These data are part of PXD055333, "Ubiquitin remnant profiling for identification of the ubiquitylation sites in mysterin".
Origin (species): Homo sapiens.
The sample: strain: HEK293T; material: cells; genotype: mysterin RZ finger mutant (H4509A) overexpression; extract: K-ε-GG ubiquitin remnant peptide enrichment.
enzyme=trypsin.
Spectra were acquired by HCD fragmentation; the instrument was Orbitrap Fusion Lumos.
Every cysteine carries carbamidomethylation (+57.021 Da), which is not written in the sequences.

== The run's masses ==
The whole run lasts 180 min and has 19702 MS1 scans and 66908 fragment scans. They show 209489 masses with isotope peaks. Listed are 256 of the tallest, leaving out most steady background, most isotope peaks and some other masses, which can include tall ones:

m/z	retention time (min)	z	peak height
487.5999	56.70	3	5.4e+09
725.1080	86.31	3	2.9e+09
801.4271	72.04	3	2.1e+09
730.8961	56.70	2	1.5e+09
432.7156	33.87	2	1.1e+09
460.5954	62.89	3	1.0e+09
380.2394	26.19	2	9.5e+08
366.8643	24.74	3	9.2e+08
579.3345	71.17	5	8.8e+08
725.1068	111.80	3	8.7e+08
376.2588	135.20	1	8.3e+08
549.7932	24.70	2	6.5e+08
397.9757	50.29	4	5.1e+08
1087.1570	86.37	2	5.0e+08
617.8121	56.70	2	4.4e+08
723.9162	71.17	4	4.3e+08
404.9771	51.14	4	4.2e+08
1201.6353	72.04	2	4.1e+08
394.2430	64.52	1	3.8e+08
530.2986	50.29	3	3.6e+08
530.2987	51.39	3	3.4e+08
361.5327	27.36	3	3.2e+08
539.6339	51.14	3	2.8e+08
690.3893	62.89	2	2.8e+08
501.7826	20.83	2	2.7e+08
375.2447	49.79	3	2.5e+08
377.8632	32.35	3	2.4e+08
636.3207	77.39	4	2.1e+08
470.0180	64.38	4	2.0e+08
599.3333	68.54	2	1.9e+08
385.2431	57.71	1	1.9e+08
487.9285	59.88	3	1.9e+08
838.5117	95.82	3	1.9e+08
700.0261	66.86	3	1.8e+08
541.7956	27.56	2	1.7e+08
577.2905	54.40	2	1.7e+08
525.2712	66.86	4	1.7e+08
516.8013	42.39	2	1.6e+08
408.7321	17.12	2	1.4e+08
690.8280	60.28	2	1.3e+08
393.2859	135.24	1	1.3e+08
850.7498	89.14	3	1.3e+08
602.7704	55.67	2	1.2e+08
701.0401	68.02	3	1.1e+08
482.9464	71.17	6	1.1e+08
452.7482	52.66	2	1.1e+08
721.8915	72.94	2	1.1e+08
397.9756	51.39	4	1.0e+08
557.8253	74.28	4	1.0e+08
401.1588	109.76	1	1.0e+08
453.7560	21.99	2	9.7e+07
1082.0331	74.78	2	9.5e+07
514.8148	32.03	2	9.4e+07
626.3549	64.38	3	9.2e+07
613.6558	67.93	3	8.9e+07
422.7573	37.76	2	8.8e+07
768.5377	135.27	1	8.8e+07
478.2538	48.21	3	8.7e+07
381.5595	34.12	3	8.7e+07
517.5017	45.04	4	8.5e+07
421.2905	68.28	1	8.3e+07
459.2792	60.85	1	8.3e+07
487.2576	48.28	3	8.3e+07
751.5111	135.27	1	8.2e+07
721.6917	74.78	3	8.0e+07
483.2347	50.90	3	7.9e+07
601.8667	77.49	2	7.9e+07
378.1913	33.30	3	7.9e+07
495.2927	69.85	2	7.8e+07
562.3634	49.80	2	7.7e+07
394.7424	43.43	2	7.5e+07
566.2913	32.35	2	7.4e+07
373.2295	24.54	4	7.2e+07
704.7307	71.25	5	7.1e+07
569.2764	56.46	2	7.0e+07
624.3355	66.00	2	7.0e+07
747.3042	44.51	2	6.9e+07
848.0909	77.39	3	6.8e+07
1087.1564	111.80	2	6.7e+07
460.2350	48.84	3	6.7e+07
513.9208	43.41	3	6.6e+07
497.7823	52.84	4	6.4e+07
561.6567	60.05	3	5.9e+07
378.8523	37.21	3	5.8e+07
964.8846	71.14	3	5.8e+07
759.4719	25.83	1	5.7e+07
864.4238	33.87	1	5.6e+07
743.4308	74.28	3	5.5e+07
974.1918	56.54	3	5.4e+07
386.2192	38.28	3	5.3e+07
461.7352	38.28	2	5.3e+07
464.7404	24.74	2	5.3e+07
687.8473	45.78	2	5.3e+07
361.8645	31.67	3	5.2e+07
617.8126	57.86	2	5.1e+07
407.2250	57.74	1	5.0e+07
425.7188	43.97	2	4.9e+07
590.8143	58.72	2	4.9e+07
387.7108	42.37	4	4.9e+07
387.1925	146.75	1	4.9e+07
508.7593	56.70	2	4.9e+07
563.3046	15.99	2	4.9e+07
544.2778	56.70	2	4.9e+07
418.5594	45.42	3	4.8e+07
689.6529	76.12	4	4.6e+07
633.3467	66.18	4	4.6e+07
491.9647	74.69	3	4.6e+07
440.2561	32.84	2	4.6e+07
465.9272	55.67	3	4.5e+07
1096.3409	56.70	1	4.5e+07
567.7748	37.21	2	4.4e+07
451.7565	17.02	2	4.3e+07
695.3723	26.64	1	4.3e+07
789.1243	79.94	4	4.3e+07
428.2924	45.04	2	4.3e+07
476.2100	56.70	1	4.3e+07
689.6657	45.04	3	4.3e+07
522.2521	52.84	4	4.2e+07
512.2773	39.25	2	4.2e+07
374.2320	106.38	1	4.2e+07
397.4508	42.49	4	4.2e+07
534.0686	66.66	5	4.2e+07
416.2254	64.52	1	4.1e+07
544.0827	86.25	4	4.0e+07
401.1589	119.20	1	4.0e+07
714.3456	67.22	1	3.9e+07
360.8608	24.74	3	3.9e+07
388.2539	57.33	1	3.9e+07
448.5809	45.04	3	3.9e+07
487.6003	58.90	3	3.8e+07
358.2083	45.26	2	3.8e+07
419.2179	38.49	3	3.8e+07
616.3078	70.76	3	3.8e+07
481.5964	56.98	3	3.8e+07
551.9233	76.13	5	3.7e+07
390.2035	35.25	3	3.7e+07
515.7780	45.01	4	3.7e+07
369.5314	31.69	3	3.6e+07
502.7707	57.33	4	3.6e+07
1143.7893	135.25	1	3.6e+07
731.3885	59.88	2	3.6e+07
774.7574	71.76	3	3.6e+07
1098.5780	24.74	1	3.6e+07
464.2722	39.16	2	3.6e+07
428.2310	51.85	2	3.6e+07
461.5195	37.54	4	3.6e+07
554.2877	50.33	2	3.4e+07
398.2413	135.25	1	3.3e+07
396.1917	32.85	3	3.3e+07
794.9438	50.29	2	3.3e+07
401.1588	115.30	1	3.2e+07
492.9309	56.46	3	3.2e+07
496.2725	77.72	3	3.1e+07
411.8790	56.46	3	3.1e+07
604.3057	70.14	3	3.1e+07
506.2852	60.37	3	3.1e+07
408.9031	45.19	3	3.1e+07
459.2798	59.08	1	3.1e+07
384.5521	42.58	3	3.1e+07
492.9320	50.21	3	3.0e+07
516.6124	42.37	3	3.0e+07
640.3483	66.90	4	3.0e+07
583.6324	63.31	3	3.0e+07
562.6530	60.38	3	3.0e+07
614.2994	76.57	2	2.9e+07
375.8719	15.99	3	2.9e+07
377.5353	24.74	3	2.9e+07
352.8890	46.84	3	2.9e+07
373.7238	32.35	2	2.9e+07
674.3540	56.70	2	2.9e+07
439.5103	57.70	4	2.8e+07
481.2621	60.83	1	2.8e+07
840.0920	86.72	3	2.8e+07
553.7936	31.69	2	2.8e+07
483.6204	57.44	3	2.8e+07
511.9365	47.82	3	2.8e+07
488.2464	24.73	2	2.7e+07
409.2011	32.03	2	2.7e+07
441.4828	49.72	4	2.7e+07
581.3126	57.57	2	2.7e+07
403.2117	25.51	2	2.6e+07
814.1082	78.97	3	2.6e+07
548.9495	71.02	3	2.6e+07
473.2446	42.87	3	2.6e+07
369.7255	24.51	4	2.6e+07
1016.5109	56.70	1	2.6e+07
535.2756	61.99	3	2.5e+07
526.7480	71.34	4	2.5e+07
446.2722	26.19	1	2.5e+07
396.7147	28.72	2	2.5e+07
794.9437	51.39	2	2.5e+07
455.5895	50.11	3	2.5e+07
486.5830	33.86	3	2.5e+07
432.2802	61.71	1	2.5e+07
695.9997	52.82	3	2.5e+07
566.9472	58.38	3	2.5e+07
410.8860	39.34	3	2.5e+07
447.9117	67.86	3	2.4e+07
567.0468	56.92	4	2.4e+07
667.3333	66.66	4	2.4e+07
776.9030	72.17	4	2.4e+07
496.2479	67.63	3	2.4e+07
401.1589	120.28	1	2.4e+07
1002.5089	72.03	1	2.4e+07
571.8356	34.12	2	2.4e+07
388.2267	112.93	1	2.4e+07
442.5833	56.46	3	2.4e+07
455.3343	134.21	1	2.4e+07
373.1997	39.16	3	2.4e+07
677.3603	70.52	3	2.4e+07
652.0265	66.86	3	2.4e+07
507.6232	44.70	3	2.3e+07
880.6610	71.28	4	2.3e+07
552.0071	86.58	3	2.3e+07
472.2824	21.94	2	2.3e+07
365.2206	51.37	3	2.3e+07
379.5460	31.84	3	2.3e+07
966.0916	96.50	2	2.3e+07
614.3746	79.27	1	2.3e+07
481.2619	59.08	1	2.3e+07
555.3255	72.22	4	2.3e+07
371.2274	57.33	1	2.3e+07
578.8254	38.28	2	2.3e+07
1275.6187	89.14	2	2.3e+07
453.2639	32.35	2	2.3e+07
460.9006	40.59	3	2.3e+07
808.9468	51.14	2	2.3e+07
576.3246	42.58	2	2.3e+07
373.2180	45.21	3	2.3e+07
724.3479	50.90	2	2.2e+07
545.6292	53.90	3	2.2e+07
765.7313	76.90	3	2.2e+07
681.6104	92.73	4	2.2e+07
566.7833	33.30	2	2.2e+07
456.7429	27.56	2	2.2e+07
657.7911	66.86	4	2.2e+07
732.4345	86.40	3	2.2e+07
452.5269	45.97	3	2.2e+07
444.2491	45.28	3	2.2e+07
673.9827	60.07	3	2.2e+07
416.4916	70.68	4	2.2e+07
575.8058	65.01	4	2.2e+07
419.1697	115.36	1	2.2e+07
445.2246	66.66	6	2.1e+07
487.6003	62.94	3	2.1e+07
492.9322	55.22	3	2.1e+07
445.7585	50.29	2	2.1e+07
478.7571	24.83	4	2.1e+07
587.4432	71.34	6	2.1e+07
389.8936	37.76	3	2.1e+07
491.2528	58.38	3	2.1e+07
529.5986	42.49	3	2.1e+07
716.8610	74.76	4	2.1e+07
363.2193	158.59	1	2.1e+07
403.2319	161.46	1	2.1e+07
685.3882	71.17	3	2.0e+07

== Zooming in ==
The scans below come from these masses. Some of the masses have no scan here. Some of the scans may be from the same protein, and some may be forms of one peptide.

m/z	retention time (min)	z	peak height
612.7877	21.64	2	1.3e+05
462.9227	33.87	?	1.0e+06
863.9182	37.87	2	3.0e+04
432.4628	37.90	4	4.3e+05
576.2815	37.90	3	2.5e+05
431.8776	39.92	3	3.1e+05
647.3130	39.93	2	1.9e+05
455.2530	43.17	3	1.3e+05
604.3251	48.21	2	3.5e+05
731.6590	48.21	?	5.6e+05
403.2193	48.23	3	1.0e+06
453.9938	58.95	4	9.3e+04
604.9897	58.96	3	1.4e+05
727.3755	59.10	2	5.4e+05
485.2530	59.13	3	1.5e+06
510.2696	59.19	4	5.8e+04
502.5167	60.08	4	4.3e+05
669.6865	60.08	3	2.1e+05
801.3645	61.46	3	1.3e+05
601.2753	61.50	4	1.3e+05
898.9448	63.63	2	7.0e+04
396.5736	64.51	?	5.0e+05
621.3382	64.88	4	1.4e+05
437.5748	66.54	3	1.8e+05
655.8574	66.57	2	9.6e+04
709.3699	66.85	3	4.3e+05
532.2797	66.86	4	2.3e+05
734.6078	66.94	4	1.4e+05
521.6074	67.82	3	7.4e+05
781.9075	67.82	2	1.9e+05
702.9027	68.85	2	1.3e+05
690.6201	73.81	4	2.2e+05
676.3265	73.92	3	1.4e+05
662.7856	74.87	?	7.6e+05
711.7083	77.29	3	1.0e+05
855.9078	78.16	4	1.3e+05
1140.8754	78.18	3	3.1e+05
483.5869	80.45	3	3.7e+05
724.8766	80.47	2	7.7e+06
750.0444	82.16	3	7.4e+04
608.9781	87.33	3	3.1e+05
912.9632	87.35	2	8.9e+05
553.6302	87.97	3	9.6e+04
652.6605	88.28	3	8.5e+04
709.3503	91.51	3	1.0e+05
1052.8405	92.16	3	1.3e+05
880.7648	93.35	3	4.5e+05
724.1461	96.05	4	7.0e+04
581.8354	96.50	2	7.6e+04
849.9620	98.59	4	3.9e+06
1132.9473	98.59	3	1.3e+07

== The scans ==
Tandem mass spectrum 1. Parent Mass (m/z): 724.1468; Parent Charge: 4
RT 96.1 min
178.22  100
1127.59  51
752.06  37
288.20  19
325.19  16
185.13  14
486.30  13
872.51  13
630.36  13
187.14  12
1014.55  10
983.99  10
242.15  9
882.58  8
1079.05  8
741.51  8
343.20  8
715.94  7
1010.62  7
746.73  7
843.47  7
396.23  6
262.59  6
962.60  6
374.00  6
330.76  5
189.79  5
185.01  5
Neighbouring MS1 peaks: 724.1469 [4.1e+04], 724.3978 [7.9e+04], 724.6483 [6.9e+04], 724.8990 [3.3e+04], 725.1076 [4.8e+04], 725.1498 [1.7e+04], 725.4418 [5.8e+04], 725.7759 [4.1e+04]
What it could be:
1) LALQTIPEDLDLRDDSLLK[GG]NLDIR, probability 0.90
From: Poly(A) polymerase alpha (PAPOLA, P51003) (or a close relative)
Peak labels: {"y18++": 1127.59, "y18+++": 752.06, "y2": 288.20, "internal-LQT-H2O": 325.19, "b2": 185.13, "y5": 630.36, "y16++": 1014.55, "y17++": 1079.05, "internal-LQT": 343.20}

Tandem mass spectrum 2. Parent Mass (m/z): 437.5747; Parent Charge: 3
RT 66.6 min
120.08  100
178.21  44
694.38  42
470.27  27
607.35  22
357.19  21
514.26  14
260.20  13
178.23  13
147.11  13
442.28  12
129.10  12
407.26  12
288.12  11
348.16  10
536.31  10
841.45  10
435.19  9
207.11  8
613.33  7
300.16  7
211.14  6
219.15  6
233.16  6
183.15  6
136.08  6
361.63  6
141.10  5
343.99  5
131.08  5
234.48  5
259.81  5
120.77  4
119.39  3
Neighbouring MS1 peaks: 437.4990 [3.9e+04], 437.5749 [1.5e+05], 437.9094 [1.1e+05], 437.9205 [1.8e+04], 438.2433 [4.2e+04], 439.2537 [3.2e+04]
What it could be:
1) K[GG]GGIFSAEFLK, probability 0.99
From: BCL2/adenovirus E1B 19 kDa protein-interacting protein 3 (BNIP3, Q12983) (or a close relative)
Peak labels: {"imm(F)": 120.08, "y6": 694.38, "b4": 470.27, "y5": 607.35, "b3": 357.19, "y2": 260.20, "y1": 147.11, "a4": 442.28, "y1-H2O": 129.10, "y3": 407.26, "internal-SAE": 288.12, "internal-AEF": 348.16, "y4": 536.31, "y7": 841.45, "internal-FSAE": 435.19, "b2": 300.16}

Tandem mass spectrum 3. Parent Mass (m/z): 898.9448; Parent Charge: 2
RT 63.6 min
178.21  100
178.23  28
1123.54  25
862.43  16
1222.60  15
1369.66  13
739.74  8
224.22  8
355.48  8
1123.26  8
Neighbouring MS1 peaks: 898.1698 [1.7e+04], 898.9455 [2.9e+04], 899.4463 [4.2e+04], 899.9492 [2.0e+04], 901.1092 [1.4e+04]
What it could be:
1) ALDQFVNFSEQK[GG]EK, probability 0.80
2) ALDQFVNFSEQKEK[GG], probability 0.10
The peaks do not settle the modification site.
From: Structural maintenance of chromosomes protein 3 (SMC3, Q9UQE7)
Peak labels, taking the likeliest candidate: {"y8": 1123.54, "y6": 862.43, "y9": 1222.60, "y10": 1369.66}

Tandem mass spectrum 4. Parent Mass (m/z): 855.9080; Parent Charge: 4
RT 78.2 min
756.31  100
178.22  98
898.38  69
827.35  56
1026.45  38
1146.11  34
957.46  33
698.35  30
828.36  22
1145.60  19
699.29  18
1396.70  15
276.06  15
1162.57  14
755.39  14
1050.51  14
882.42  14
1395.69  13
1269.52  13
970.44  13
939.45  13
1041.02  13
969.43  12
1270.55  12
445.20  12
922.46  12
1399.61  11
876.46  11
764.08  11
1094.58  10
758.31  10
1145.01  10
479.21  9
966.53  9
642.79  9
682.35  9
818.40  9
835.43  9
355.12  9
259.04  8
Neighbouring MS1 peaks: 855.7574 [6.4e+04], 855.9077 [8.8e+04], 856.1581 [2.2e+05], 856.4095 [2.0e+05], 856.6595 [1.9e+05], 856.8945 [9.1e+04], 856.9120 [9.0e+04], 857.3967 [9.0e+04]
What it could be:
1) DSK[GG]GLAAAEPTANGGLALASIEDQGAAAGGYCGSR, probability 0.90
From: Neutral amino acid transporter B(0) (SLC1A5, Q15758)
Peak labels: {"y7": 756.31, "y9": 898.38, "y8": 827.35, "y11": 1026.45, "b9": 957.46, "y6": 699.29, "y13": 1269.52, "y10 iso1": 970.44, "b9-H2O": 939.45, "y10": 969.43, "b3": 445.20, "b18++": 876.46, "y4": 479.21}

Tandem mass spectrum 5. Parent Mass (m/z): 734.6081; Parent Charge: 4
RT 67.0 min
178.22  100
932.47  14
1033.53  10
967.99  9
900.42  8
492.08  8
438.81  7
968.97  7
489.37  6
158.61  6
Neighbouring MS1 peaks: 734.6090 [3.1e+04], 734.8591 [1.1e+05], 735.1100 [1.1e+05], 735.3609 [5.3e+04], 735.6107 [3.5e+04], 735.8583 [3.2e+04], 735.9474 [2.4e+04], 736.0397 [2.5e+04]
What it could be:
1) ELRDEEQTAESIKNQMTVK[GG]EWEK, probability 0.45
2) ELRDEEQTAESIK[GG]NQMTVKEWEK, probability 0.10
3) none of these, probability 0.45
The peaks do not settle the modification site.
From: DNA replication licensing factor MCM6 (MCM6, Q14566), if the peptide is right
Peak labels, taking the likeliest candidate: {"y6": 932.47, "y7": 1033.53, "y15++": 967.99, "b7": 900.42}

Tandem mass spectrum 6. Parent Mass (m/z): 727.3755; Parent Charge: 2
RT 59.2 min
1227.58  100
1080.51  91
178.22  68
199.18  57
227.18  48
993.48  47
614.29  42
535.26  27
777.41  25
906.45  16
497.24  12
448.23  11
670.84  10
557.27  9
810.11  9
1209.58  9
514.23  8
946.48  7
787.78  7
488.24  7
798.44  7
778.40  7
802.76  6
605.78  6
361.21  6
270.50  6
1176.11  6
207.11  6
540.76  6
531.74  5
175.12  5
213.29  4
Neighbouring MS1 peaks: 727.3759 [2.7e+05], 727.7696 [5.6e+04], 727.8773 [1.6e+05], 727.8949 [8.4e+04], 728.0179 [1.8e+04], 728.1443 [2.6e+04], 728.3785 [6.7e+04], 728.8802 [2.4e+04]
What it could be:
1) LLFSSEK[GG]SSWR, probability 0.99
From: Ubiquitin carboxyl-terminal hydrolase MINDY-3 (MINDY3, Q9H8M7)
Peak labels: {"y9": 1227.58, "y8": 1080.51, "a2": 199.18, "b2": 227.18, "y7": 993.48, "y9++": 614.29, "y4": 535.26, "y5": 777.41, "y6": 906.45, "y7++": 497.24, "y3": 448.23, "y10++": 670.84, "y9-H2O": 1209.58, "y7-H2O++": 488.24, "y9-NH3++": 605.78, "y2": 361.21, "y8++": 540.76, "y1": 175.12}

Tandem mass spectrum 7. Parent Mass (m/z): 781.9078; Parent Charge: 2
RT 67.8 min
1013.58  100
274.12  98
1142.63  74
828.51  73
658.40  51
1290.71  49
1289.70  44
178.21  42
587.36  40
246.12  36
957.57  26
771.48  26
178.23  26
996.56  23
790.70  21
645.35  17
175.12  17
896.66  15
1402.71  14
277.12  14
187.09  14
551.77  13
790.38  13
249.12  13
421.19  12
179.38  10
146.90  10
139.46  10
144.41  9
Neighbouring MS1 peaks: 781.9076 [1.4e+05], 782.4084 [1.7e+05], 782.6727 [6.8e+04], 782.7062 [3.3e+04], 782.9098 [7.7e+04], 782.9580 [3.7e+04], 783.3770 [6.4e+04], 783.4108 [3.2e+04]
What it could be:
1) SWFEGQGLAGK[GG]LR, probability 0.99
From: Protein unc-45 homolog A (UNC45A, Q9H3U1)
Peak labels: {"y9": 1013.58, "b2": 274.12, "y10": 1142.63, "y7": 828.51, "y5": 658.40, "y11 iso1": 1290.71, "y11": 1289.70, "y4": 587.36, "a2": 246.12, "y6": 771.48, "y9-NH3": 996.56, "y11++": 645.35, "y1": 175.12, "internal-FE": 277.12, "internal-FE-CO": 249.12}

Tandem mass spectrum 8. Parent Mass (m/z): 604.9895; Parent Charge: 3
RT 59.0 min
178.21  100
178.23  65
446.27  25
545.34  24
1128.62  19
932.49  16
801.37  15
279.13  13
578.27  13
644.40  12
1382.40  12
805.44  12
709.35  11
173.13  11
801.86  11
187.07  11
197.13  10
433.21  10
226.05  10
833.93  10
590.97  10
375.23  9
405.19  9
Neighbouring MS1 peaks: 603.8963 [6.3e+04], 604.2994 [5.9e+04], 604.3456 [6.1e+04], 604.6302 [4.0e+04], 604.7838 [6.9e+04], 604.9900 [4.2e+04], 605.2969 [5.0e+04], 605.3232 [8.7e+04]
What it could be:
1) FGK[GG]THPVCNLVASLR, probability 0.90
From: Ubiquitin conjugation factor E4 B (UBE4B, O95155)
Peak labels: {"y4": 446.27, "y5": 545.34, "y10": 1128.62, "y8": 932.49, "b9++": 578.27, "y3": 375.23}

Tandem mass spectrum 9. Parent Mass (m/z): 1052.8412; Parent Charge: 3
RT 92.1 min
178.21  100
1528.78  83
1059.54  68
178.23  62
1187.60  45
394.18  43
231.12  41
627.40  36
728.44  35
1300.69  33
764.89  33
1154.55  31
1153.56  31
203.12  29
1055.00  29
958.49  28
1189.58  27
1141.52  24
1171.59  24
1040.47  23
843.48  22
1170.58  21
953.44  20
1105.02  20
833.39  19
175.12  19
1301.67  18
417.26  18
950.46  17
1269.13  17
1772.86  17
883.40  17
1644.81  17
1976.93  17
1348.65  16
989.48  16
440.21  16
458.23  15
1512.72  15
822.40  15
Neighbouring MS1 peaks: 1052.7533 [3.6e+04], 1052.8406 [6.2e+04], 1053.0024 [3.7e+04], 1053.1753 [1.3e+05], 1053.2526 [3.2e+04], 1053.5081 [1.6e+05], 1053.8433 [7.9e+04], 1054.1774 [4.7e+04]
What it could be:
1) VMYVEGTAVVMGFEDPMLQTDDTPIK[GG]R, probability 0.99
From: Ubiquitin carboxyl-terminal hydrolase MINDY-3 (MINDY3, Q9H8M7)
Peak labels: {"y12": 1528.78, "y8": 1059.54, "y9": 1187.60, "b3": 394.18, "b2": 231.12, "y4": 627.40, "y5": 728.44, "y10": 1300.69, "y12++": 764.89, "y19++": 1153.56, "a2": 203.12, "y7": 958.49, "y9-NH3 iso1": 1171.59, "y6": 843.48, "y9-NH3": 1170.58, "b8-H2O": 833.39, "y1": 175.12, "y2": 417.26, "b9": 950.46, "y14": 1772.86, "y16": 1976.93, "y13++": 822.40}

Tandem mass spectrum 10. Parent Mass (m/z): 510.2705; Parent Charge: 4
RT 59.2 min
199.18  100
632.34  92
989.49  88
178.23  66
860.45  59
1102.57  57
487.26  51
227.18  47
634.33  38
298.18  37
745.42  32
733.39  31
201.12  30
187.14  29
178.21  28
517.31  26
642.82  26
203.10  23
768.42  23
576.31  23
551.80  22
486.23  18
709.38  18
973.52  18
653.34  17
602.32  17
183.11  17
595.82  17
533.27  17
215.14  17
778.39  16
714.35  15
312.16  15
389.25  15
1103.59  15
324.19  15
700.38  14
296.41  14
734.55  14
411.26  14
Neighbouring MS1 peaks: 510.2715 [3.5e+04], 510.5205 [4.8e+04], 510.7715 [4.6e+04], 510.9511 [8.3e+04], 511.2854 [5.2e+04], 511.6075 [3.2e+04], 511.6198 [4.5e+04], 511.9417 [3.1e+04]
What it could be:
1) VVEK[GG]YFSGPAITLENTR, probability 0.45
2) none of these, probability 0.55
From: Ubiquitin conjugation factor E4 B (UBE4B, O95155), if the peptide is right
Peak labels: {"y5": 632.34, "b5": 733.39, "b11++": 653.34}

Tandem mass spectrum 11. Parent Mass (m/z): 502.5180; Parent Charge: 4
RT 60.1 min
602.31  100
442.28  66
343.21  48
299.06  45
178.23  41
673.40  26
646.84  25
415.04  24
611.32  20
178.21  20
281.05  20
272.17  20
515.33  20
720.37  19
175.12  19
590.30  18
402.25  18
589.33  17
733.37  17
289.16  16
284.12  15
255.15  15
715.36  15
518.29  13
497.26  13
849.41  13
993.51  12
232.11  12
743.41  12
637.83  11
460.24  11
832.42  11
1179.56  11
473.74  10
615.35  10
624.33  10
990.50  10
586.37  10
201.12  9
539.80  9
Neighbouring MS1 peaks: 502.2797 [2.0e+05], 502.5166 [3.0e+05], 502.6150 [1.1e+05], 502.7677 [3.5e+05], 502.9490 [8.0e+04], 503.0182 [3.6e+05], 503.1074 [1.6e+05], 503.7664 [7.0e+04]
What it could be:
1) LGVHTK[GG]GADIDALCVAPR, probability 0.90
From: Poly(A) polymerase alpha (PAPOLA, P51003) (or a close relative)
Peak labels: {"y5": 602.31, "y4": 442.28, "y3": 343.21, "b12++": 646.84, "b11++": 611.32, "y2": 272.17, "y1": 175.12, "y2-NH3": 255.15, "b9++": 497.26, "b9": 993.51, "b12-H2O++": 637.83}

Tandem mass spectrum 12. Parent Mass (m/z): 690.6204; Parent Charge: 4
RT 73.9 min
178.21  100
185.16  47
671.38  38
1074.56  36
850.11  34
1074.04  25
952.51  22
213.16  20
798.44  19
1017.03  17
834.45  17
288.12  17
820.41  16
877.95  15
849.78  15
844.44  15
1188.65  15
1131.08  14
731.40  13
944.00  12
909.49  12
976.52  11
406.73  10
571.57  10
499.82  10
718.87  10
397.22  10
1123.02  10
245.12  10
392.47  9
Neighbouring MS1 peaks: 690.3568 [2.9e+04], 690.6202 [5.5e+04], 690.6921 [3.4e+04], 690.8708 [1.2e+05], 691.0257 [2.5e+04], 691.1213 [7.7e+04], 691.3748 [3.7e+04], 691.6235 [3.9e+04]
What it could be:
1) VIATDINESK[GG]LQELEKYPGIQTR, probability 0.60
2) VIATDINESKLQELEK[GG]YPGIQTR, probability 0.30
The peaks do not settle the modification site.
From: Dehydrogenase/reductase SDR family member 6 (BDH2, Q9BUT1)
Peak labels, taking the likeliest candidate: {"a2": 185.16, "y6": 671.38, "y9-NH3": 1074.56, "y21+++ iso1": 850.11, "y17++": 1074.04, "y15++": 952.51, "b2": 213.16, "y16++": 1017.03, "y7": 834.45, "internal-ATD": 288.12, "y21+++": 849.78, "y12++": 731.40, "y15-NH3++": 944.00}

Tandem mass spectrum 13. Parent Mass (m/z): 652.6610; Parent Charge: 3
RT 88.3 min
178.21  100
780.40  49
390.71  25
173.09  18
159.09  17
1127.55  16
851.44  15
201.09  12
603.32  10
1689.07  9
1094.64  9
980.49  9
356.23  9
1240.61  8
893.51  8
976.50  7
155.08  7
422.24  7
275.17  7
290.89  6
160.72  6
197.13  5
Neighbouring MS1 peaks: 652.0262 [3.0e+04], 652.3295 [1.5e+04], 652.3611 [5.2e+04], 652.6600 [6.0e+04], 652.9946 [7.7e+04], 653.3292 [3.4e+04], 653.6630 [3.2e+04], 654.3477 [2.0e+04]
What it could be:
1) AEWSK[GG]LFEAPNFFQK, probability 0.99
From: Poly(A) polymerase alpha (PAPOLA, P51003)
Peak labels: {"y6": 780.40, "y6++": 390.71, "a2": 173.09, "imm(W)": 159.09, "y9": 1127.55, "y7": 851.44, "b2": 201.09, "y8": 980.49, "internal-K[GG]L": 356.23, "b7": 976.50, "y3": 422.24, "y2": 275.17}

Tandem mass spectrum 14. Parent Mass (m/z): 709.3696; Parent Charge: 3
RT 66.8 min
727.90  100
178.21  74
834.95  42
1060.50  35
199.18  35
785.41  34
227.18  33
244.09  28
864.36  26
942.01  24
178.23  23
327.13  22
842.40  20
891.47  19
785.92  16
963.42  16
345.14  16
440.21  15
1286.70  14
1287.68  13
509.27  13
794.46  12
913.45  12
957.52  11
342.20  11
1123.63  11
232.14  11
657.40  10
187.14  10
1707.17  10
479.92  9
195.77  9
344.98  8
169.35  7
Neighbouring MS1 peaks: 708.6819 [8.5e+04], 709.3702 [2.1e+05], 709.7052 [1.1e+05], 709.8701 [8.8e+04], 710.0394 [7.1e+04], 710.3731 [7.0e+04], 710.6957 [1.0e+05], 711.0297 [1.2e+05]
What it could be:
1) DQTIVDPFSSK[GG]HNVIVGR, probability 0.99
From: Structural maintenance of chromosomes protein 3 (SMC3, Q9UQE7)
Peak labels: {"y12++": 727.90, "y14++": 834.95, "y13++": 785.41, "b2": 244.09, "y16++": 942.01, "b3-H2O": 327.13, "y15++": 891.47, "b3": 345.14, "b4-H2O": 440.21, "y7": 794.46, "y9": 1123.63, "y2": 232.14, "y6": 657.40}

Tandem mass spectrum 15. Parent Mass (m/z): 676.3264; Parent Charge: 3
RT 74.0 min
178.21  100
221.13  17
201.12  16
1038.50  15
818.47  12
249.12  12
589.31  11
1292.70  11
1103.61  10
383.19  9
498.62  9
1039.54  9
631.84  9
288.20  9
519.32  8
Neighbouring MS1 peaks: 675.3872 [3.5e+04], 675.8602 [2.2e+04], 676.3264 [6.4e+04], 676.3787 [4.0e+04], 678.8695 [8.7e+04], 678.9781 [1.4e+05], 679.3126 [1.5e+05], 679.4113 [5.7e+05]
What it could be:
1) TFVSGACDASSK[GG]LWDIR, probability 0.60
2) none of these, probability 0.40
From: Guanine nucleotide-binding protein subunit beta-4 (GNB4, Q9HAV0), if the peptide is right
Peak labels: {"a2": 221.13, "b2": 249.12, "y4": 589.31, "y2": 288.20}

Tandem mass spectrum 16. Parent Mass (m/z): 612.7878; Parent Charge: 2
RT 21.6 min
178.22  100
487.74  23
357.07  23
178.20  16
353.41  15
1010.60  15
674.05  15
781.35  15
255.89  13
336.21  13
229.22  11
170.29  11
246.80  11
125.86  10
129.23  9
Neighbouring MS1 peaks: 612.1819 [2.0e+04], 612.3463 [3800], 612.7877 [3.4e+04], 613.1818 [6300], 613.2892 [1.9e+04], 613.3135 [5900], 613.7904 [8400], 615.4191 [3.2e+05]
What it could be:
1) K[GG]NSYMNPEK, probability 0.60
2) none of these, probability 0.40
From: Neprilysin (MME, P08473), if the peptide is right
Peak labels: {"y6": 781.35}

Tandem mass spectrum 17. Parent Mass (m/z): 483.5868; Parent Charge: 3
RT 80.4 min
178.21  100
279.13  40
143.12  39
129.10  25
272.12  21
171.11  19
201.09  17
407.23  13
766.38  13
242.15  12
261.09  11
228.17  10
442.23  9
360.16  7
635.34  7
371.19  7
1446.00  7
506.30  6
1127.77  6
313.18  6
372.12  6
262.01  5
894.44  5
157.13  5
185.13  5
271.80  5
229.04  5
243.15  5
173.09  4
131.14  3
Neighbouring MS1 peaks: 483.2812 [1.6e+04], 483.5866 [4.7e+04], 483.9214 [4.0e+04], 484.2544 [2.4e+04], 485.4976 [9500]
What it could be:
1) GLAEALQMEVKPY, probability 0.99
From: 3-ketodihydrosphingosine reductase (KDSR, Q06136)
Peak labels: {"y2": 279.13, "a2": 143.12, "internal-AEA": 272.12, "b2": 171.11, "internal-AE": 201.09, "y3": 407.23, "y6": 766.38, "b3": 242.15, "internal-ME": 261.09, "internal-VK": 228.17, "b5": 442.23, "internal-MEV": 360.16, "y5": 635.34, "b4": 371.19, "y4": 506.30, "y7": 894.44, "internal-LA-CO": 157.13, "internal-LA": 185.13, "internal-AE-CO": 173.09}

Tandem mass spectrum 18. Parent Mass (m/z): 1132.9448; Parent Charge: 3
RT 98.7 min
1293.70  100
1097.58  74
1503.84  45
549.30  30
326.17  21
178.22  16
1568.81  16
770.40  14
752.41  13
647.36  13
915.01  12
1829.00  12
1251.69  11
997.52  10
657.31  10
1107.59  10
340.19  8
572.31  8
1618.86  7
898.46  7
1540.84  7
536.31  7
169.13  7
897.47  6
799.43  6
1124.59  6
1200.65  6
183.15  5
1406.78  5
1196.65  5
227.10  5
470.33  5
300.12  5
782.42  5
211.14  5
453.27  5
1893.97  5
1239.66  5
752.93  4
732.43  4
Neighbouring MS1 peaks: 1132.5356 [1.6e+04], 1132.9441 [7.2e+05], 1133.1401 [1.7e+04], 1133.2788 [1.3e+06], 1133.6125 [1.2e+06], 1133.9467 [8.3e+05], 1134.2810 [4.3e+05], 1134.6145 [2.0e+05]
What it could be:
1) STEPELIQVK[GG]SELPLDPLPVPTEEGNPLLK, probability 0.90
From: Neutral amino acid transporter B(0) (SLC1A5, Q15758)
Peak labels: {"y12": 1293.70, "y10": 1097.58, "y14": 1503.84, "y10++": 549.30, "internal-PLD": 326.17, "b13": 1568.81, "b7": 770.40, "y14++": 752.41, "y12++": 647.36, "y17++": 915.01, "y17": 1829.00, "b9": 997.52, "b6": 657.31, "internal-PEL": 340.19, "internal-K[GG]SEL": 572.31, "y15": 1618.86, "b8": 898.46, "internal-PLDPL": 536.31, "y21++": 1200.65, "internal-LP-CO": 183.15, "y13": 1406.78, "y11": 1196.65, "internal-EP": 227.10, "y4": 470.33, "b3-H2O": 300.12, "internal-LP": 211.14, "internal-PELI": 453.27, "b16": 1893.97, "b10": 1239.66}

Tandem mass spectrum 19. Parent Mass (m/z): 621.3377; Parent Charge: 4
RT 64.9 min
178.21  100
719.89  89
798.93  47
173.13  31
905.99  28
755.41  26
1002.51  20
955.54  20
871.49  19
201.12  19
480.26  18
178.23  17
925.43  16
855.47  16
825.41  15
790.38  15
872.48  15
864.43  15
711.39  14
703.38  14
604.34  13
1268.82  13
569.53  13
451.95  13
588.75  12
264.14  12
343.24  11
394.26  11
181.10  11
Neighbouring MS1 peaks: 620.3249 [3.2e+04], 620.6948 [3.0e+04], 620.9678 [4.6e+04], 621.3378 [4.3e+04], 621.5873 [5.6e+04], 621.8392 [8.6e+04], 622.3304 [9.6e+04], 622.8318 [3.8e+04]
What it could be:
1) SLSSPTVTLSAPLEGAK[GG]DSPVRR, probability 0.90
From: E3 ubiquitin-protein ligase NEDD4-like (NEDD4L, Q96PU5)
Peak labels: {"y12++": 719.89, "y14++": 798.93, "a2": 173.13, "y16++": 905.99, "y13++": 755.41, "b2": 201.12, "y12+++": 480.26, "y15++": 855.47, "y6-H2O": 711.39}

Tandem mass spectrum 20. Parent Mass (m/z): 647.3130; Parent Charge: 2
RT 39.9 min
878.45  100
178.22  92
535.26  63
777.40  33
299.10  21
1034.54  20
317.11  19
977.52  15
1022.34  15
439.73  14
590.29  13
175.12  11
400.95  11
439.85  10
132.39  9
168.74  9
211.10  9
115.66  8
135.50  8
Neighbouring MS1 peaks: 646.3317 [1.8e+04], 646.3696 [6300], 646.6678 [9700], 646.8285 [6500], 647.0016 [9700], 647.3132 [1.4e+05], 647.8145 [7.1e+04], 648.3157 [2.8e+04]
What it could be:
1) DGSGVTK[GG]SSWR, probability 0.99
From: DNA replication licensing factor MCM6 (MCM6, Q14566)
Peak labels: {"y6": 878.45, "y4": 535.26, "y5": 777.40, "b4-H2O": 299.10, "y8": 1034.54, "b4": 317.11, "y7": 977.52, "y6++": 439.73, "y1": 175.12}

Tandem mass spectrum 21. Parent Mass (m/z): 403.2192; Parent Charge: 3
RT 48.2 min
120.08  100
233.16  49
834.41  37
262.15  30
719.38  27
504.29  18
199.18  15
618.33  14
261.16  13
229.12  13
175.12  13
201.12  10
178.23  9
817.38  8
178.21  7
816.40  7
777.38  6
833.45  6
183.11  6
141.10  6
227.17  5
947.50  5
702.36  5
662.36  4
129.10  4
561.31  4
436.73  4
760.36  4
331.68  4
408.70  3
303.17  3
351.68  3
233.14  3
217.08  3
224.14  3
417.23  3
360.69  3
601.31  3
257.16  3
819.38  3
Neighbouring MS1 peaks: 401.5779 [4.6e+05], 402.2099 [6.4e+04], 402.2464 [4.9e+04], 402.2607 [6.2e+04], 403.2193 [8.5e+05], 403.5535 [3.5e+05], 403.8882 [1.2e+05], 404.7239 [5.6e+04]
What it could be:
1) FLLDTNK[GG]SR, probability 0.99
From: DNA replication licensing factor MCM6 (MCM6, Q14566)
Peak labels: {"imm(F)": 120.08, "a2": 233.16, "y6": 834.41, "y2": 262.15, "y5": 719.38, "y3": 504.29, "internal-LL-CO": 199.18, "y4": 618.33, "b2": 261.16, "internal-LD": 229.12, "y1": 175.12, "internal-LD-CO": 201.12, "y6-NH3": 817.38, "y6-H2O": 816.40, "internal-LL": 227.17, "y7": 947.50, "y5-NH3": 702.36, "y6-H2O++": 408.70, "y5-NH3++": 351.68, "internal-DT": 217.08, "y4-NH3": 601.31}

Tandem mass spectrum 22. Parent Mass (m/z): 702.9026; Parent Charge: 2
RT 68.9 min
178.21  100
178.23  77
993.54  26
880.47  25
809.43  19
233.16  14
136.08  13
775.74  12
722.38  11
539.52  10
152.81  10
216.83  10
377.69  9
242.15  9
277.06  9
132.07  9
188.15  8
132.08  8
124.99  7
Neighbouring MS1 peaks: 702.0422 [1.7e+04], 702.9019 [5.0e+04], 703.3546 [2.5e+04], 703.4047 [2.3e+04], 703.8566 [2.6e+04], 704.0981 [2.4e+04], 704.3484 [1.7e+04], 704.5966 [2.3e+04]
What it could be:
1) GLLQLASK[GG]GFTR, probability 0.90
From: Magnesium transporter NIPA3 (NIPAL1, Q6NVV3)
Peak labels: {"y8": 993.54, "y7": 880.47, "y6": 809.43, "y5": 722.38}

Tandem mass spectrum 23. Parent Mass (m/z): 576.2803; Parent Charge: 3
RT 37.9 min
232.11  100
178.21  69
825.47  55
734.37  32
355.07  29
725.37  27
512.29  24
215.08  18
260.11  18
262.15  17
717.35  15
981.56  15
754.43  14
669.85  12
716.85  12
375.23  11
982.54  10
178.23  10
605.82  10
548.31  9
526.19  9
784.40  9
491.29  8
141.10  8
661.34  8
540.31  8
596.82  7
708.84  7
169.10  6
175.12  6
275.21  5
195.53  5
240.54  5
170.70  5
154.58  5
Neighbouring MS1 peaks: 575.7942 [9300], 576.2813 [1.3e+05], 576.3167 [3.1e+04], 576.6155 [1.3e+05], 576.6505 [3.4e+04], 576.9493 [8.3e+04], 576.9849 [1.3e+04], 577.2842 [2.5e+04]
What it could be:
1) CVEENNGVAK[GG]HISR, probability 0.99
From: Neutral amino acid transporter B(0) (SLC1A5, Q15758)
Peak labels: {"a2": 232.11, "y6": 825.47, "y12++": 734.37, "y12-H2O++": 725.37, "y4": 512.29, "b2": 260.11, "y2": 262.15, "y8": 981.56, "y5": 754.43, "y11++": 669.85, "y3": 375.23, "y9++": 548.31, "y8++": 491.29, "y11-NH3++": 661.34, "y1": 175.12}

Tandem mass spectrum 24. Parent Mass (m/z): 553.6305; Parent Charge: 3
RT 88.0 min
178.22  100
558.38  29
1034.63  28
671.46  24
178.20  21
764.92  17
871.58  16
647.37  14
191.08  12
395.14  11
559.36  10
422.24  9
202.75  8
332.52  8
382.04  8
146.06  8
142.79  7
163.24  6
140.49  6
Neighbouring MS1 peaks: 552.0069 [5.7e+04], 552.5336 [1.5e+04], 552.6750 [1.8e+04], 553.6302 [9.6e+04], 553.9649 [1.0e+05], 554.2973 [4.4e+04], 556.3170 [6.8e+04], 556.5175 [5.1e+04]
What it could be:
1) MSFCVYSILGVVKR, probability 0.90
From: Exportin-5 (XPO5, Q9HAV4)
Peak labels: {"y5": 558.38, "y9": 1034.63, "y6": 671.46, "y8": 871.58, "y11++": 647.37, "a2": 191.08, "internal-SFC": 395.14}

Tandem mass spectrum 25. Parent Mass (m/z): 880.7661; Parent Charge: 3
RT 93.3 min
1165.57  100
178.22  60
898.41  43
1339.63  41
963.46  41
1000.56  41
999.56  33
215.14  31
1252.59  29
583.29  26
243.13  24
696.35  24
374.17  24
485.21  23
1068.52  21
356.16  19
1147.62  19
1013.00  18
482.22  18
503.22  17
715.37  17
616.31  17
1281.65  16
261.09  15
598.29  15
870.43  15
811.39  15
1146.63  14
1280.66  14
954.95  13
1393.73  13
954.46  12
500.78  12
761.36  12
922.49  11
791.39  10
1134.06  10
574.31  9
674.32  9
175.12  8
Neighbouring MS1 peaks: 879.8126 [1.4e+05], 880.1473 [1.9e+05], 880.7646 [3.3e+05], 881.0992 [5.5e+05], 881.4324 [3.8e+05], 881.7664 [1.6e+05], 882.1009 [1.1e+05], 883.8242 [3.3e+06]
What it could be:
1) ELMELVWGTK[GG]SSPGLSDTIFCR, probability 0.99
From: Ubiquitin carboxyl-terminal hydrolase MINDY-3 (MINDY3, Q9H8M7)
Peak labels: {"y10": 1165.57, "y7": 898.41, "y12": 1339.63, "y16++": 963.46, "a2": 215.14, "y11": 1252.59, "y10++": 583.29, "b2": 243.13, "y5": 696.35, "b3": 374.17, "b4-H2O": 485.21, "y9": 1068.52, "b3-H2O": 356.16, "y17++": 1013.00, "y3": 482.22, "b4": 503.22, "b6": 715.37, "b5": 616.31, "internal-ME": 261.09, "b5-H2O": 598.29, "y15++": 870.43, "y6": 811.39, "y16-NH3++": 954.95, "y16-H2O++": 954.46, "y13++": 791.39, "y19++": 1134.06, "y1": 175.12}

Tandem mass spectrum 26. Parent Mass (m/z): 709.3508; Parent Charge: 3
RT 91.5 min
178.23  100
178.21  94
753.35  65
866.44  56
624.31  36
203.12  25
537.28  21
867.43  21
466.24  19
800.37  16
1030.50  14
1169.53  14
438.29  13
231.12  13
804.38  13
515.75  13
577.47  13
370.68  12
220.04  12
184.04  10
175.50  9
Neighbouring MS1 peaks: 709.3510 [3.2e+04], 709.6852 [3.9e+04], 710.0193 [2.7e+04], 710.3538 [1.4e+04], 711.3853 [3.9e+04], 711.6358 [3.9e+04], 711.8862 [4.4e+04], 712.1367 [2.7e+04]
What it could be:
1) MVTK[GG]NDVMNLLESAGFSR, probability 0.90
From: Structural maintenance of chromosomes protein 3 (SMC3, Q9UQE7)
Peak labels: {"y7": 753.35, "y8": 866.44, "y6": 624.31, "a2": 203.12, "y5": 537.28, "y4": 466.24, "b2": 231.12}

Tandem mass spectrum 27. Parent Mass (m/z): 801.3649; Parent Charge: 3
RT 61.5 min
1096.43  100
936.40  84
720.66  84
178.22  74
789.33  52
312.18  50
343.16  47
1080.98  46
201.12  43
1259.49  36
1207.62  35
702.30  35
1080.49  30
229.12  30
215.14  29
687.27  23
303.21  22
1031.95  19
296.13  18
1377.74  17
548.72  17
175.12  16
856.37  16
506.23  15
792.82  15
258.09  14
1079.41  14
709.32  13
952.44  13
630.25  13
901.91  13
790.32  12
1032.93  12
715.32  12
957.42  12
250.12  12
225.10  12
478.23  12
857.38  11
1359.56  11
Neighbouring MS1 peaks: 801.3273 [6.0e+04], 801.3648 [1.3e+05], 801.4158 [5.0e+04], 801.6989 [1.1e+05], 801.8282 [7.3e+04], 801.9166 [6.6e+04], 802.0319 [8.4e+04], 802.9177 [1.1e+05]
What it could be:
1) ELPCTSLK[GG]SEDATFMCDKR, probability 0.90
From: Transcriptional repressor NF-X1 (NFX1, Q12986)
Peak labels: {"y17+++": 720.66, "y17++ iso1": 1080.98, "y17++": 1080.49, "a2": 215.14, "y2": 303.21, "y16++": 1031.95, "y1": 175.12, "y6": 856.37, "y8-NH3++": 506.23, "y5": 709.32, "y7": 957.42, "y11": 1359.56}

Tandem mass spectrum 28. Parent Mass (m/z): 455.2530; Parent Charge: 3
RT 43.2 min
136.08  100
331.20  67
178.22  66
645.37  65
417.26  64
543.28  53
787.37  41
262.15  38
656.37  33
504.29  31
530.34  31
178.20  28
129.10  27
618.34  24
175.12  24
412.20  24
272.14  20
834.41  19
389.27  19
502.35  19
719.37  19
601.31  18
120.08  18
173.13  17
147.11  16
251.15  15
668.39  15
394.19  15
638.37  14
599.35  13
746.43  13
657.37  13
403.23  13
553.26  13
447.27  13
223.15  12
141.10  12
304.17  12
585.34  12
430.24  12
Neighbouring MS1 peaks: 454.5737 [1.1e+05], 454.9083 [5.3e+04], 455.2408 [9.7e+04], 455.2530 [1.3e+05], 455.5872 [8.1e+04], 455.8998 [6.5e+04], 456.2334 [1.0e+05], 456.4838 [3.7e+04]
Compared with scan 21, the neutral mass is about 156.10 Da heavier. Recurring here: scan 21's y1, y2, y3, y4, y5 and y6. Moved by the same mass: that scan's b2 to 417.26 (b3 here).
What it could be:
1) RFLLDTNK[GG]SR, probability 0.99
From: DNA replication licensing factor MCM6 (MCM6, Q14566)
Peak labels: {"b5": 645.37, "b3": 417.26, "y2": 262.15, "y3": 504.29, "b4": 530.34, "y4": 618.34, "y1": 175.12, "y6": 834.41, "a3": 389.27, "a4": 502.35, "y5": 719.37, "y4-NH3": 601.31, "imm(F)": 120.08, "b6": 746.43, "b2": 304.17}

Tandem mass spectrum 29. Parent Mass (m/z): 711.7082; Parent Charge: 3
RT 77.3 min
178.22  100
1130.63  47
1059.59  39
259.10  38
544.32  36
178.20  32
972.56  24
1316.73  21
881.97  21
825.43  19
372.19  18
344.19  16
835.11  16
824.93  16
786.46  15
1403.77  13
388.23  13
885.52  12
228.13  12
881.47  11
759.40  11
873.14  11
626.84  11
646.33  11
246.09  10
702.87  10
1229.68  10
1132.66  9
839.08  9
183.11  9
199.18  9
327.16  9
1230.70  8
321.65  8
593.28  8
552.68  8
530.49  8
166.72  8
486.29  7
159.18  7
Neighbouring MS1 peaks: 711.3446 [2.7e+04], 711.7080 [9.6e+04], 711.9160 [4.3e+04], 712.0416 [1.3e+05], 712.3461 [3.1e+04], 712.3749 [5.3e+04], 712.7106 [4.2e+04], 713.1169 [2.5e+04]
What it could be:
1) SGNIINMSSVASSVK[GG]GVVNR, probability 0.99
From: Dehydrogenase/reductase SDR family member 6 (BDH2, Q9BUT1)
Peak labels: {"y10": 1130.63, "y9": 1059.59, "b3": 259.10, "y5": 544.32, "y8": 972.56, "y12": 1316.73, "y16++ iso1": 881.97, "y15++ iso1": 825.43, "b4": 372.19, "a4": 344.19, "y15++": 824.93, "y6": 786.46, "y13": 1403.77, "y3": 388.23, "y7": 885.52, "internal-NI": 228.13, "y16++": 881.47, "y14-NH3++": 759.40, "internal-NM": 246.09, "y11": 1229.68}

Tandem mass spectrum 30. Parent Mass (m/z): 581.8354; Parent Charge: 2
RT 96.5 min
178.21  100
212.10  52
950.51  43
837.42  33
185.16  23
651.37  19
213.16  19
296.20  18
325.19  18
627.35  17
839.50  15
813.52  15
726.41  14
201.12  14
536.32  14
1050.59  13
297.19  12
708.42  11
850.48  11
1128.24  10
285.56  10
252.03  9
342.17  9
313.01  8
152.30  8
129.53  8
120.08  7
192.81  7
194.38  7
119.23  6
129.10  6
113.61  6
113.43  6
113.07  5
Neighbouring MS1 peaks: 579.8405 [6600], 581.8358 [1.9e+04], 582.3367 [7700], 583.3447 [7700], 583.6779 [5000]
What it could be:
1) IVIWDFLTR, probability 0.60
2) none of these, probability 0.40
From: Retinoblastoma-binding protein 5 (RBBP5, Q15291), if the peptide is right
Peak labels: {"y7": 950.51, "y6": 837.42, "a2": 185.16, "b2": 213.16, "b5": 627.35, "y4": 536.32, "imm(F)": 120.08}

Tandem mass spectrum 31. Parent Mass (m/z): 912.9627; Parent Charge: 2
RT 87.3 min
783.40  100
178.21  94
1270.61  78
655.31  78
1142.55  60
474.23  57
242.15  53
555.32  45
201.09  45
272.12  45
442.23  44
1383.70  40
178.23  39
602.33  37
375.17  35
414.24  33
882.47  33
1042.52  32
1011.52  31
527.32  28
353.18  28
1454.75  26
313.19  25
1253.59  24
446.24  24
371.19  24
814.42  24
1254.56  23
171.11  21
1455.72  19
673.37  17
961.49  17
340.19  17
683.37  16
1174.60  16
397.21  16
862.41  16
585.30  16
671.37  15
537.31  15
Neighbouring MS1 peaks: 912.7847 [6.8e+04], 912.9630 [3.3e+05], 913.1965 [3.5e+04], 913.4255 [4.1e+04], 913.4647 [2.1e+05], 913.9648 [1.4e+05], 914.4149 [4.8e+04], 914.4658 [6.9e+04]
Compared with scan 17, the neutral mass is about 376.17 Da heavier. The peaks in common include that scan's b2, b3, b4 and b5. Shifted by that mass: that scan's y2 to 655.31 (y5 here), y3 to 783.40 (y6 here), y4 to 882.47 (y7 here), y5 to 1011.52 (y8 here), y6 to 1142.55 (y9 here).
What it could be:
1) GLAEALQMEVKPYNVY, probability 0.99
From: 3-ketodihydrosphingosine reductase (KDSR, Q06136)
Peak labels: {"y6": 783.40, "y10": 1270.61, "y5": 655.31, "y9": 1142.55, "internal-PYNV": 474.23, "b3": 242.15, "b6": 555.32, "internal-AE": 201.09, "internal-AEA": 272.12, "b5": 442.23, "y11": 1383.70, "internal-PYN": 375.17, "a5": 414.24, "y7": 882.47, "b10": 1042.52, "y8": 1011.52, "a6": 527.32, "b4-H2O": 353.18, "y12": 1454.75, "internal-ALQ": 313.19, "y10-NH3": 1253.59, "b4": 371.19, "b8": 814.42, "b2": 171.11, "b7": 683.37, "b6-H2O": 537.31}

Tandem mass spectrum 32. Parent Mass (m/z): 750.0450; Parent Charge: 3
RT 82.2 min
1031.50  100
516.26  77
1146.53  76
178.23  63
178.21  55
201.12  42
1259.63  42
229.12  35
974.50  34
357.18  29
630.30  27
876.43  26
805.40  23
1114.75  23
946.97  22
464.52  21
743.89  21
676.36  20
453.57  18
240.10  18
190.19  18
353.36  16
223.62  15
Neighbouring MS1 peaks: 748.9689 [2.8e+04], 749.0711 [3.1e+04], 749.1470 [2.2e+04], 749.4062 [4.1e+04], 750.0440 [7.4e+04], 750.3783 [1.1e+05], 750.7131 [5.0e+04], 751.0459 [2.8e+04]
What it could be:
1) VEQMFQILLDPEEK[GG]GTEK, probability 0.90
From: Protein unc-45 homolog A (UNC45A, Q9H3U1)
Peak labels: {"y8": 1031.50, "y8++": 516.26, "y9": 1146.53, "a2": 201.12, "y10": 1259.63, "b2": 229.12, "b3": 357.18, "y10++": 630.30, "b7": 876.43, "y6": 805.40, "y5": 676.36}

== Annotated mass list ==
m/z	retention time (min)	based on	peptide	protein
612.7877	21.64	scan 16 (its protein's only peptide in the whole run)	K[GG]NSYMNPEK (uncertain)	MME, if the peptide is right (rests on one peptide)
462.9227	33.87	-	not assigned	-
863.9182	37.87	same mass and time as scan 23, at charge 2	CVEENNGVAK[GG]HISR	SLC1A5
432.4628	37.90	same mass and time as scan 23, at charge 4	CVEENNGVAK[GG]HISR	SLC1A5
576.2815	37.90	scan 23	CVEENNGVAK[GG]HISR	SLC1A5
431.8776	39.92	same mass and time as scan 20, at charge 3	DGSGVTK[GG]SSWR	MCM6
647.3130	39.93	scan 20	DGSGVTK[GG]SSWR	MCM6
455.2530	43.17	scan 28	RFLLDTNK[GG]SR	MCM6
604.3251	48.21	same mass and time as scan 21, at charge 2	FLLDTNK[GG]SR	MCM6
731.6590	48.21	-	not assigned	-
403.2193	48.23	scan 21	FLLDTNK[GG]SR	MCM6
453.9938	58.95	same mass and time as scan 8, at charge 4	FGK[GG]THPVCNLVASLR	UBE4B
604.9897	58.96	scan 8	FGK[GG]THPVCNLVASLR	UBE4B
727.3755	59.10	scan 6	LLFSSEK[GG]SSWR	MINDY3
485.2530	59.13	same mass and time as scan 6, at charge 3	LLFSSEK[GG]SSWR	MINDY3
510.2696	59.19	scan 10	VVEK[GG]YFSGPAITLENTR (only a guess)	UBE4B, if the peptide is right
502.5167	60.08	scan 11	LGVHTK[GG]GADIDALCVAPR	PAPOLA (or a close relative)
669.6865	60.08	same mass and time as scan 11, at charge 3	LGVHTK[GG]GADIDALCVAPR	PAPOLA (or a close relative)
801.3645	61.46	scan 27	ELPCTSLK[GG]SEDATFMCDKR	NFX1
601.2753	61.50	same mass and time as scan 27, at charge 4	ELPCTSLK[GG]SEDATFMCDKR	NFX1
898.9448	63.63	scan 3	ALDQFVNFSEQK[GG]EK (site uncertain)	SMC3
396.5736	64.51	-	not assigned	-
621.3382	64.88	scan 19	SLSSPTVTLSAPLEGAK[GG]DSPVRR	NEDD4L
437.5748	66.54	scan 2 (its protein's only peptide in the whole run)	K[GG]GGIFSAEFLK	BNIP3 (or a close relative) (rests on one peptide)
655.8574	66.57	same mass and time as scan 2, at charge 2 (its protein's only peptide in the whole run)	K[GG]GGIFSAEFLK	BNIP3 (or a close relative) (rests on one peptide)
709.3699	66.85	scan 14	DQTIVDPFSSK[GG]HNVIVGR	SMC3
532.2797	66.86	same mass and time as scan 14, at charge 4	DQTIVDPFSSK[GG]HNVIVGR	SMC3
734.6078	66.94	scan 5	ELRDEEQTAESIKNQMTVK[GG]EWEK (only a guess)	MCM6, if the peptide is right
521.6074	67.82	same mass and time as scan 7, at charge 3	SWFEGQGLAGK[GG]LR	UNC45A
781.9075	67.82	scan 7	SWFEGQGLAGK[GG]LR	UNC45A
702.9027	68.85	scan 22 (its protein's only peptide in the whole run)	GLLQLASK[GG]GFTR	NIPAL1 (rests on one peptide)
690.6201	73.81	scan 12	VIATDINESK[GG]LQELEKYPGIQTR (site uncertain)	BDH2
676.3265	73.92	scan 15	TFVSGACDASSK[GG]LWDIR (uncertain)	GNB4, if the peptide is right
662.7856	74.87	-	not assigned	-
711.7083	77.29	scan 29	SGNIINMSSVASSVK[GG]GVVNR	BDH2
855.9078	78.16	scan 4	DSK[GG]GLAAAEPTANGGLALASIEDQGAAAGGYCGSR	SLC1A5
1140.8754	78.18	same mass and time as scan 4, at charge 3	DSK[GG]GLAAAEPTANGGLALASIEDQGAAAGGYCGSR	SLC1A5
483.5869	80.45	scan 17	GLAEALQMEVKPY	KDSR
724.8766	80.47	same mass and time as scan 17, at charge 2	GLAEALQMEVKPY	KDSR
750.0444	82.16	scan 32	VEQMFQILLDPEEK[GG]GTEK	UNC45A
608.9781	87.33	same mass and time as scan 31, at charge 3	GLAEALQMEVKPYNVY	KDSR
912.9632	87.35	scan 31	GLAEALQMEVKPYNVY	KDSR
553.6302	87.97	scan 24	MSFCVYSILGVVKR	XPO5
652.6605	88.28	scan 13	AEWSK[GG]LFEAPNFFQK	PAPOLA
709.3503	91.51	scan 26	MVTK[GG]NDVMNLLESAGFSR	SMC3
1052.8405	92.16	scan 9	VMYVEGTAVVMGFEDPMLQTDDTPIK[GG]R	MINDY3
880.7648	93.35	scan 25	ELMELVWGTK[GG]SSPGLSDTIFCR	MINDY3
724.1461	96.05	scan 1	LALQTIPEDLDLRDDSLLK[GG]NLDIR	PAPOLA (or a close relative)
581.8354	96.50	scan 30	IVIWDFLTR (uncertain)	RBBP5, if the peptide is right
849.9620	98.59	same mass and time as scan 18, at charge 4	STEPELIQVK[GG]SELPLDPLPVPTEEGNPLLK	SLC1A5
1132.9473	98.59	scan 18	STEPELIQVK[GG]SELPLDPLPVPTEEGNPLLK	SLC1A5

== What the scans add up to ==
- Scans 1, 11 and 13: 3 peptides of Poly(A) polymerase alpha (PAPOLA, P51003). These scans cover residues 105-122, 173-196 and 356-370 of its 745 residues. 2 of the peptides could also come from a close relative.
- Scans 3, 14 and 26: 3 peptides of Structural maintenance of chromosomes protein 3 (SMC3, Q9UQE7). These scans cover residues 16-33, 115-132 and 986-999 of its 1217 residues.
- Scans 4, 18 and 23: 3 peptides of Neutral amino acid transporter B(0) (SLC1A5, Q15758). These scans cover residues 8-42, 363-376 and 493-522 of its 541 residues.
- Scans 6, 9 and 25: 3 peptides of Ubiquitin carboxyl-terminal hydrolase MINDY-3 (MINDY3, Q9H8M7). These scans cover residues 7-28, 65-75 and 397-423 of its 445 residues.
- Scans 7 and 32: 2 peptides of Protein unc-45 homolog A (UNC45A, Q9H3U1). These scans cover residues 153-170 and 401-413 of its 944 residues.
- Scans 12 and 29: 2 peptides of Dehydrogenase/reductase SDR family member 6 (BDH2, Q9BUT1). These scans cover residues 33-55 and 125-144 of its 245 residues.
- Scans 17 and 31: 2 peptides of 3-ketodihydrosphingosine reductase (KDSR, Q06136). These scans cover residues 195-210 of its 332 residues.
- Scans 20, 21 and 28: 3 peptides of DNA replication licensing factor MCM6 (MCM6, Q14566). These scans cover residues 190-199 and 605-615 of its 821 residues. Scan 5 may belong here too.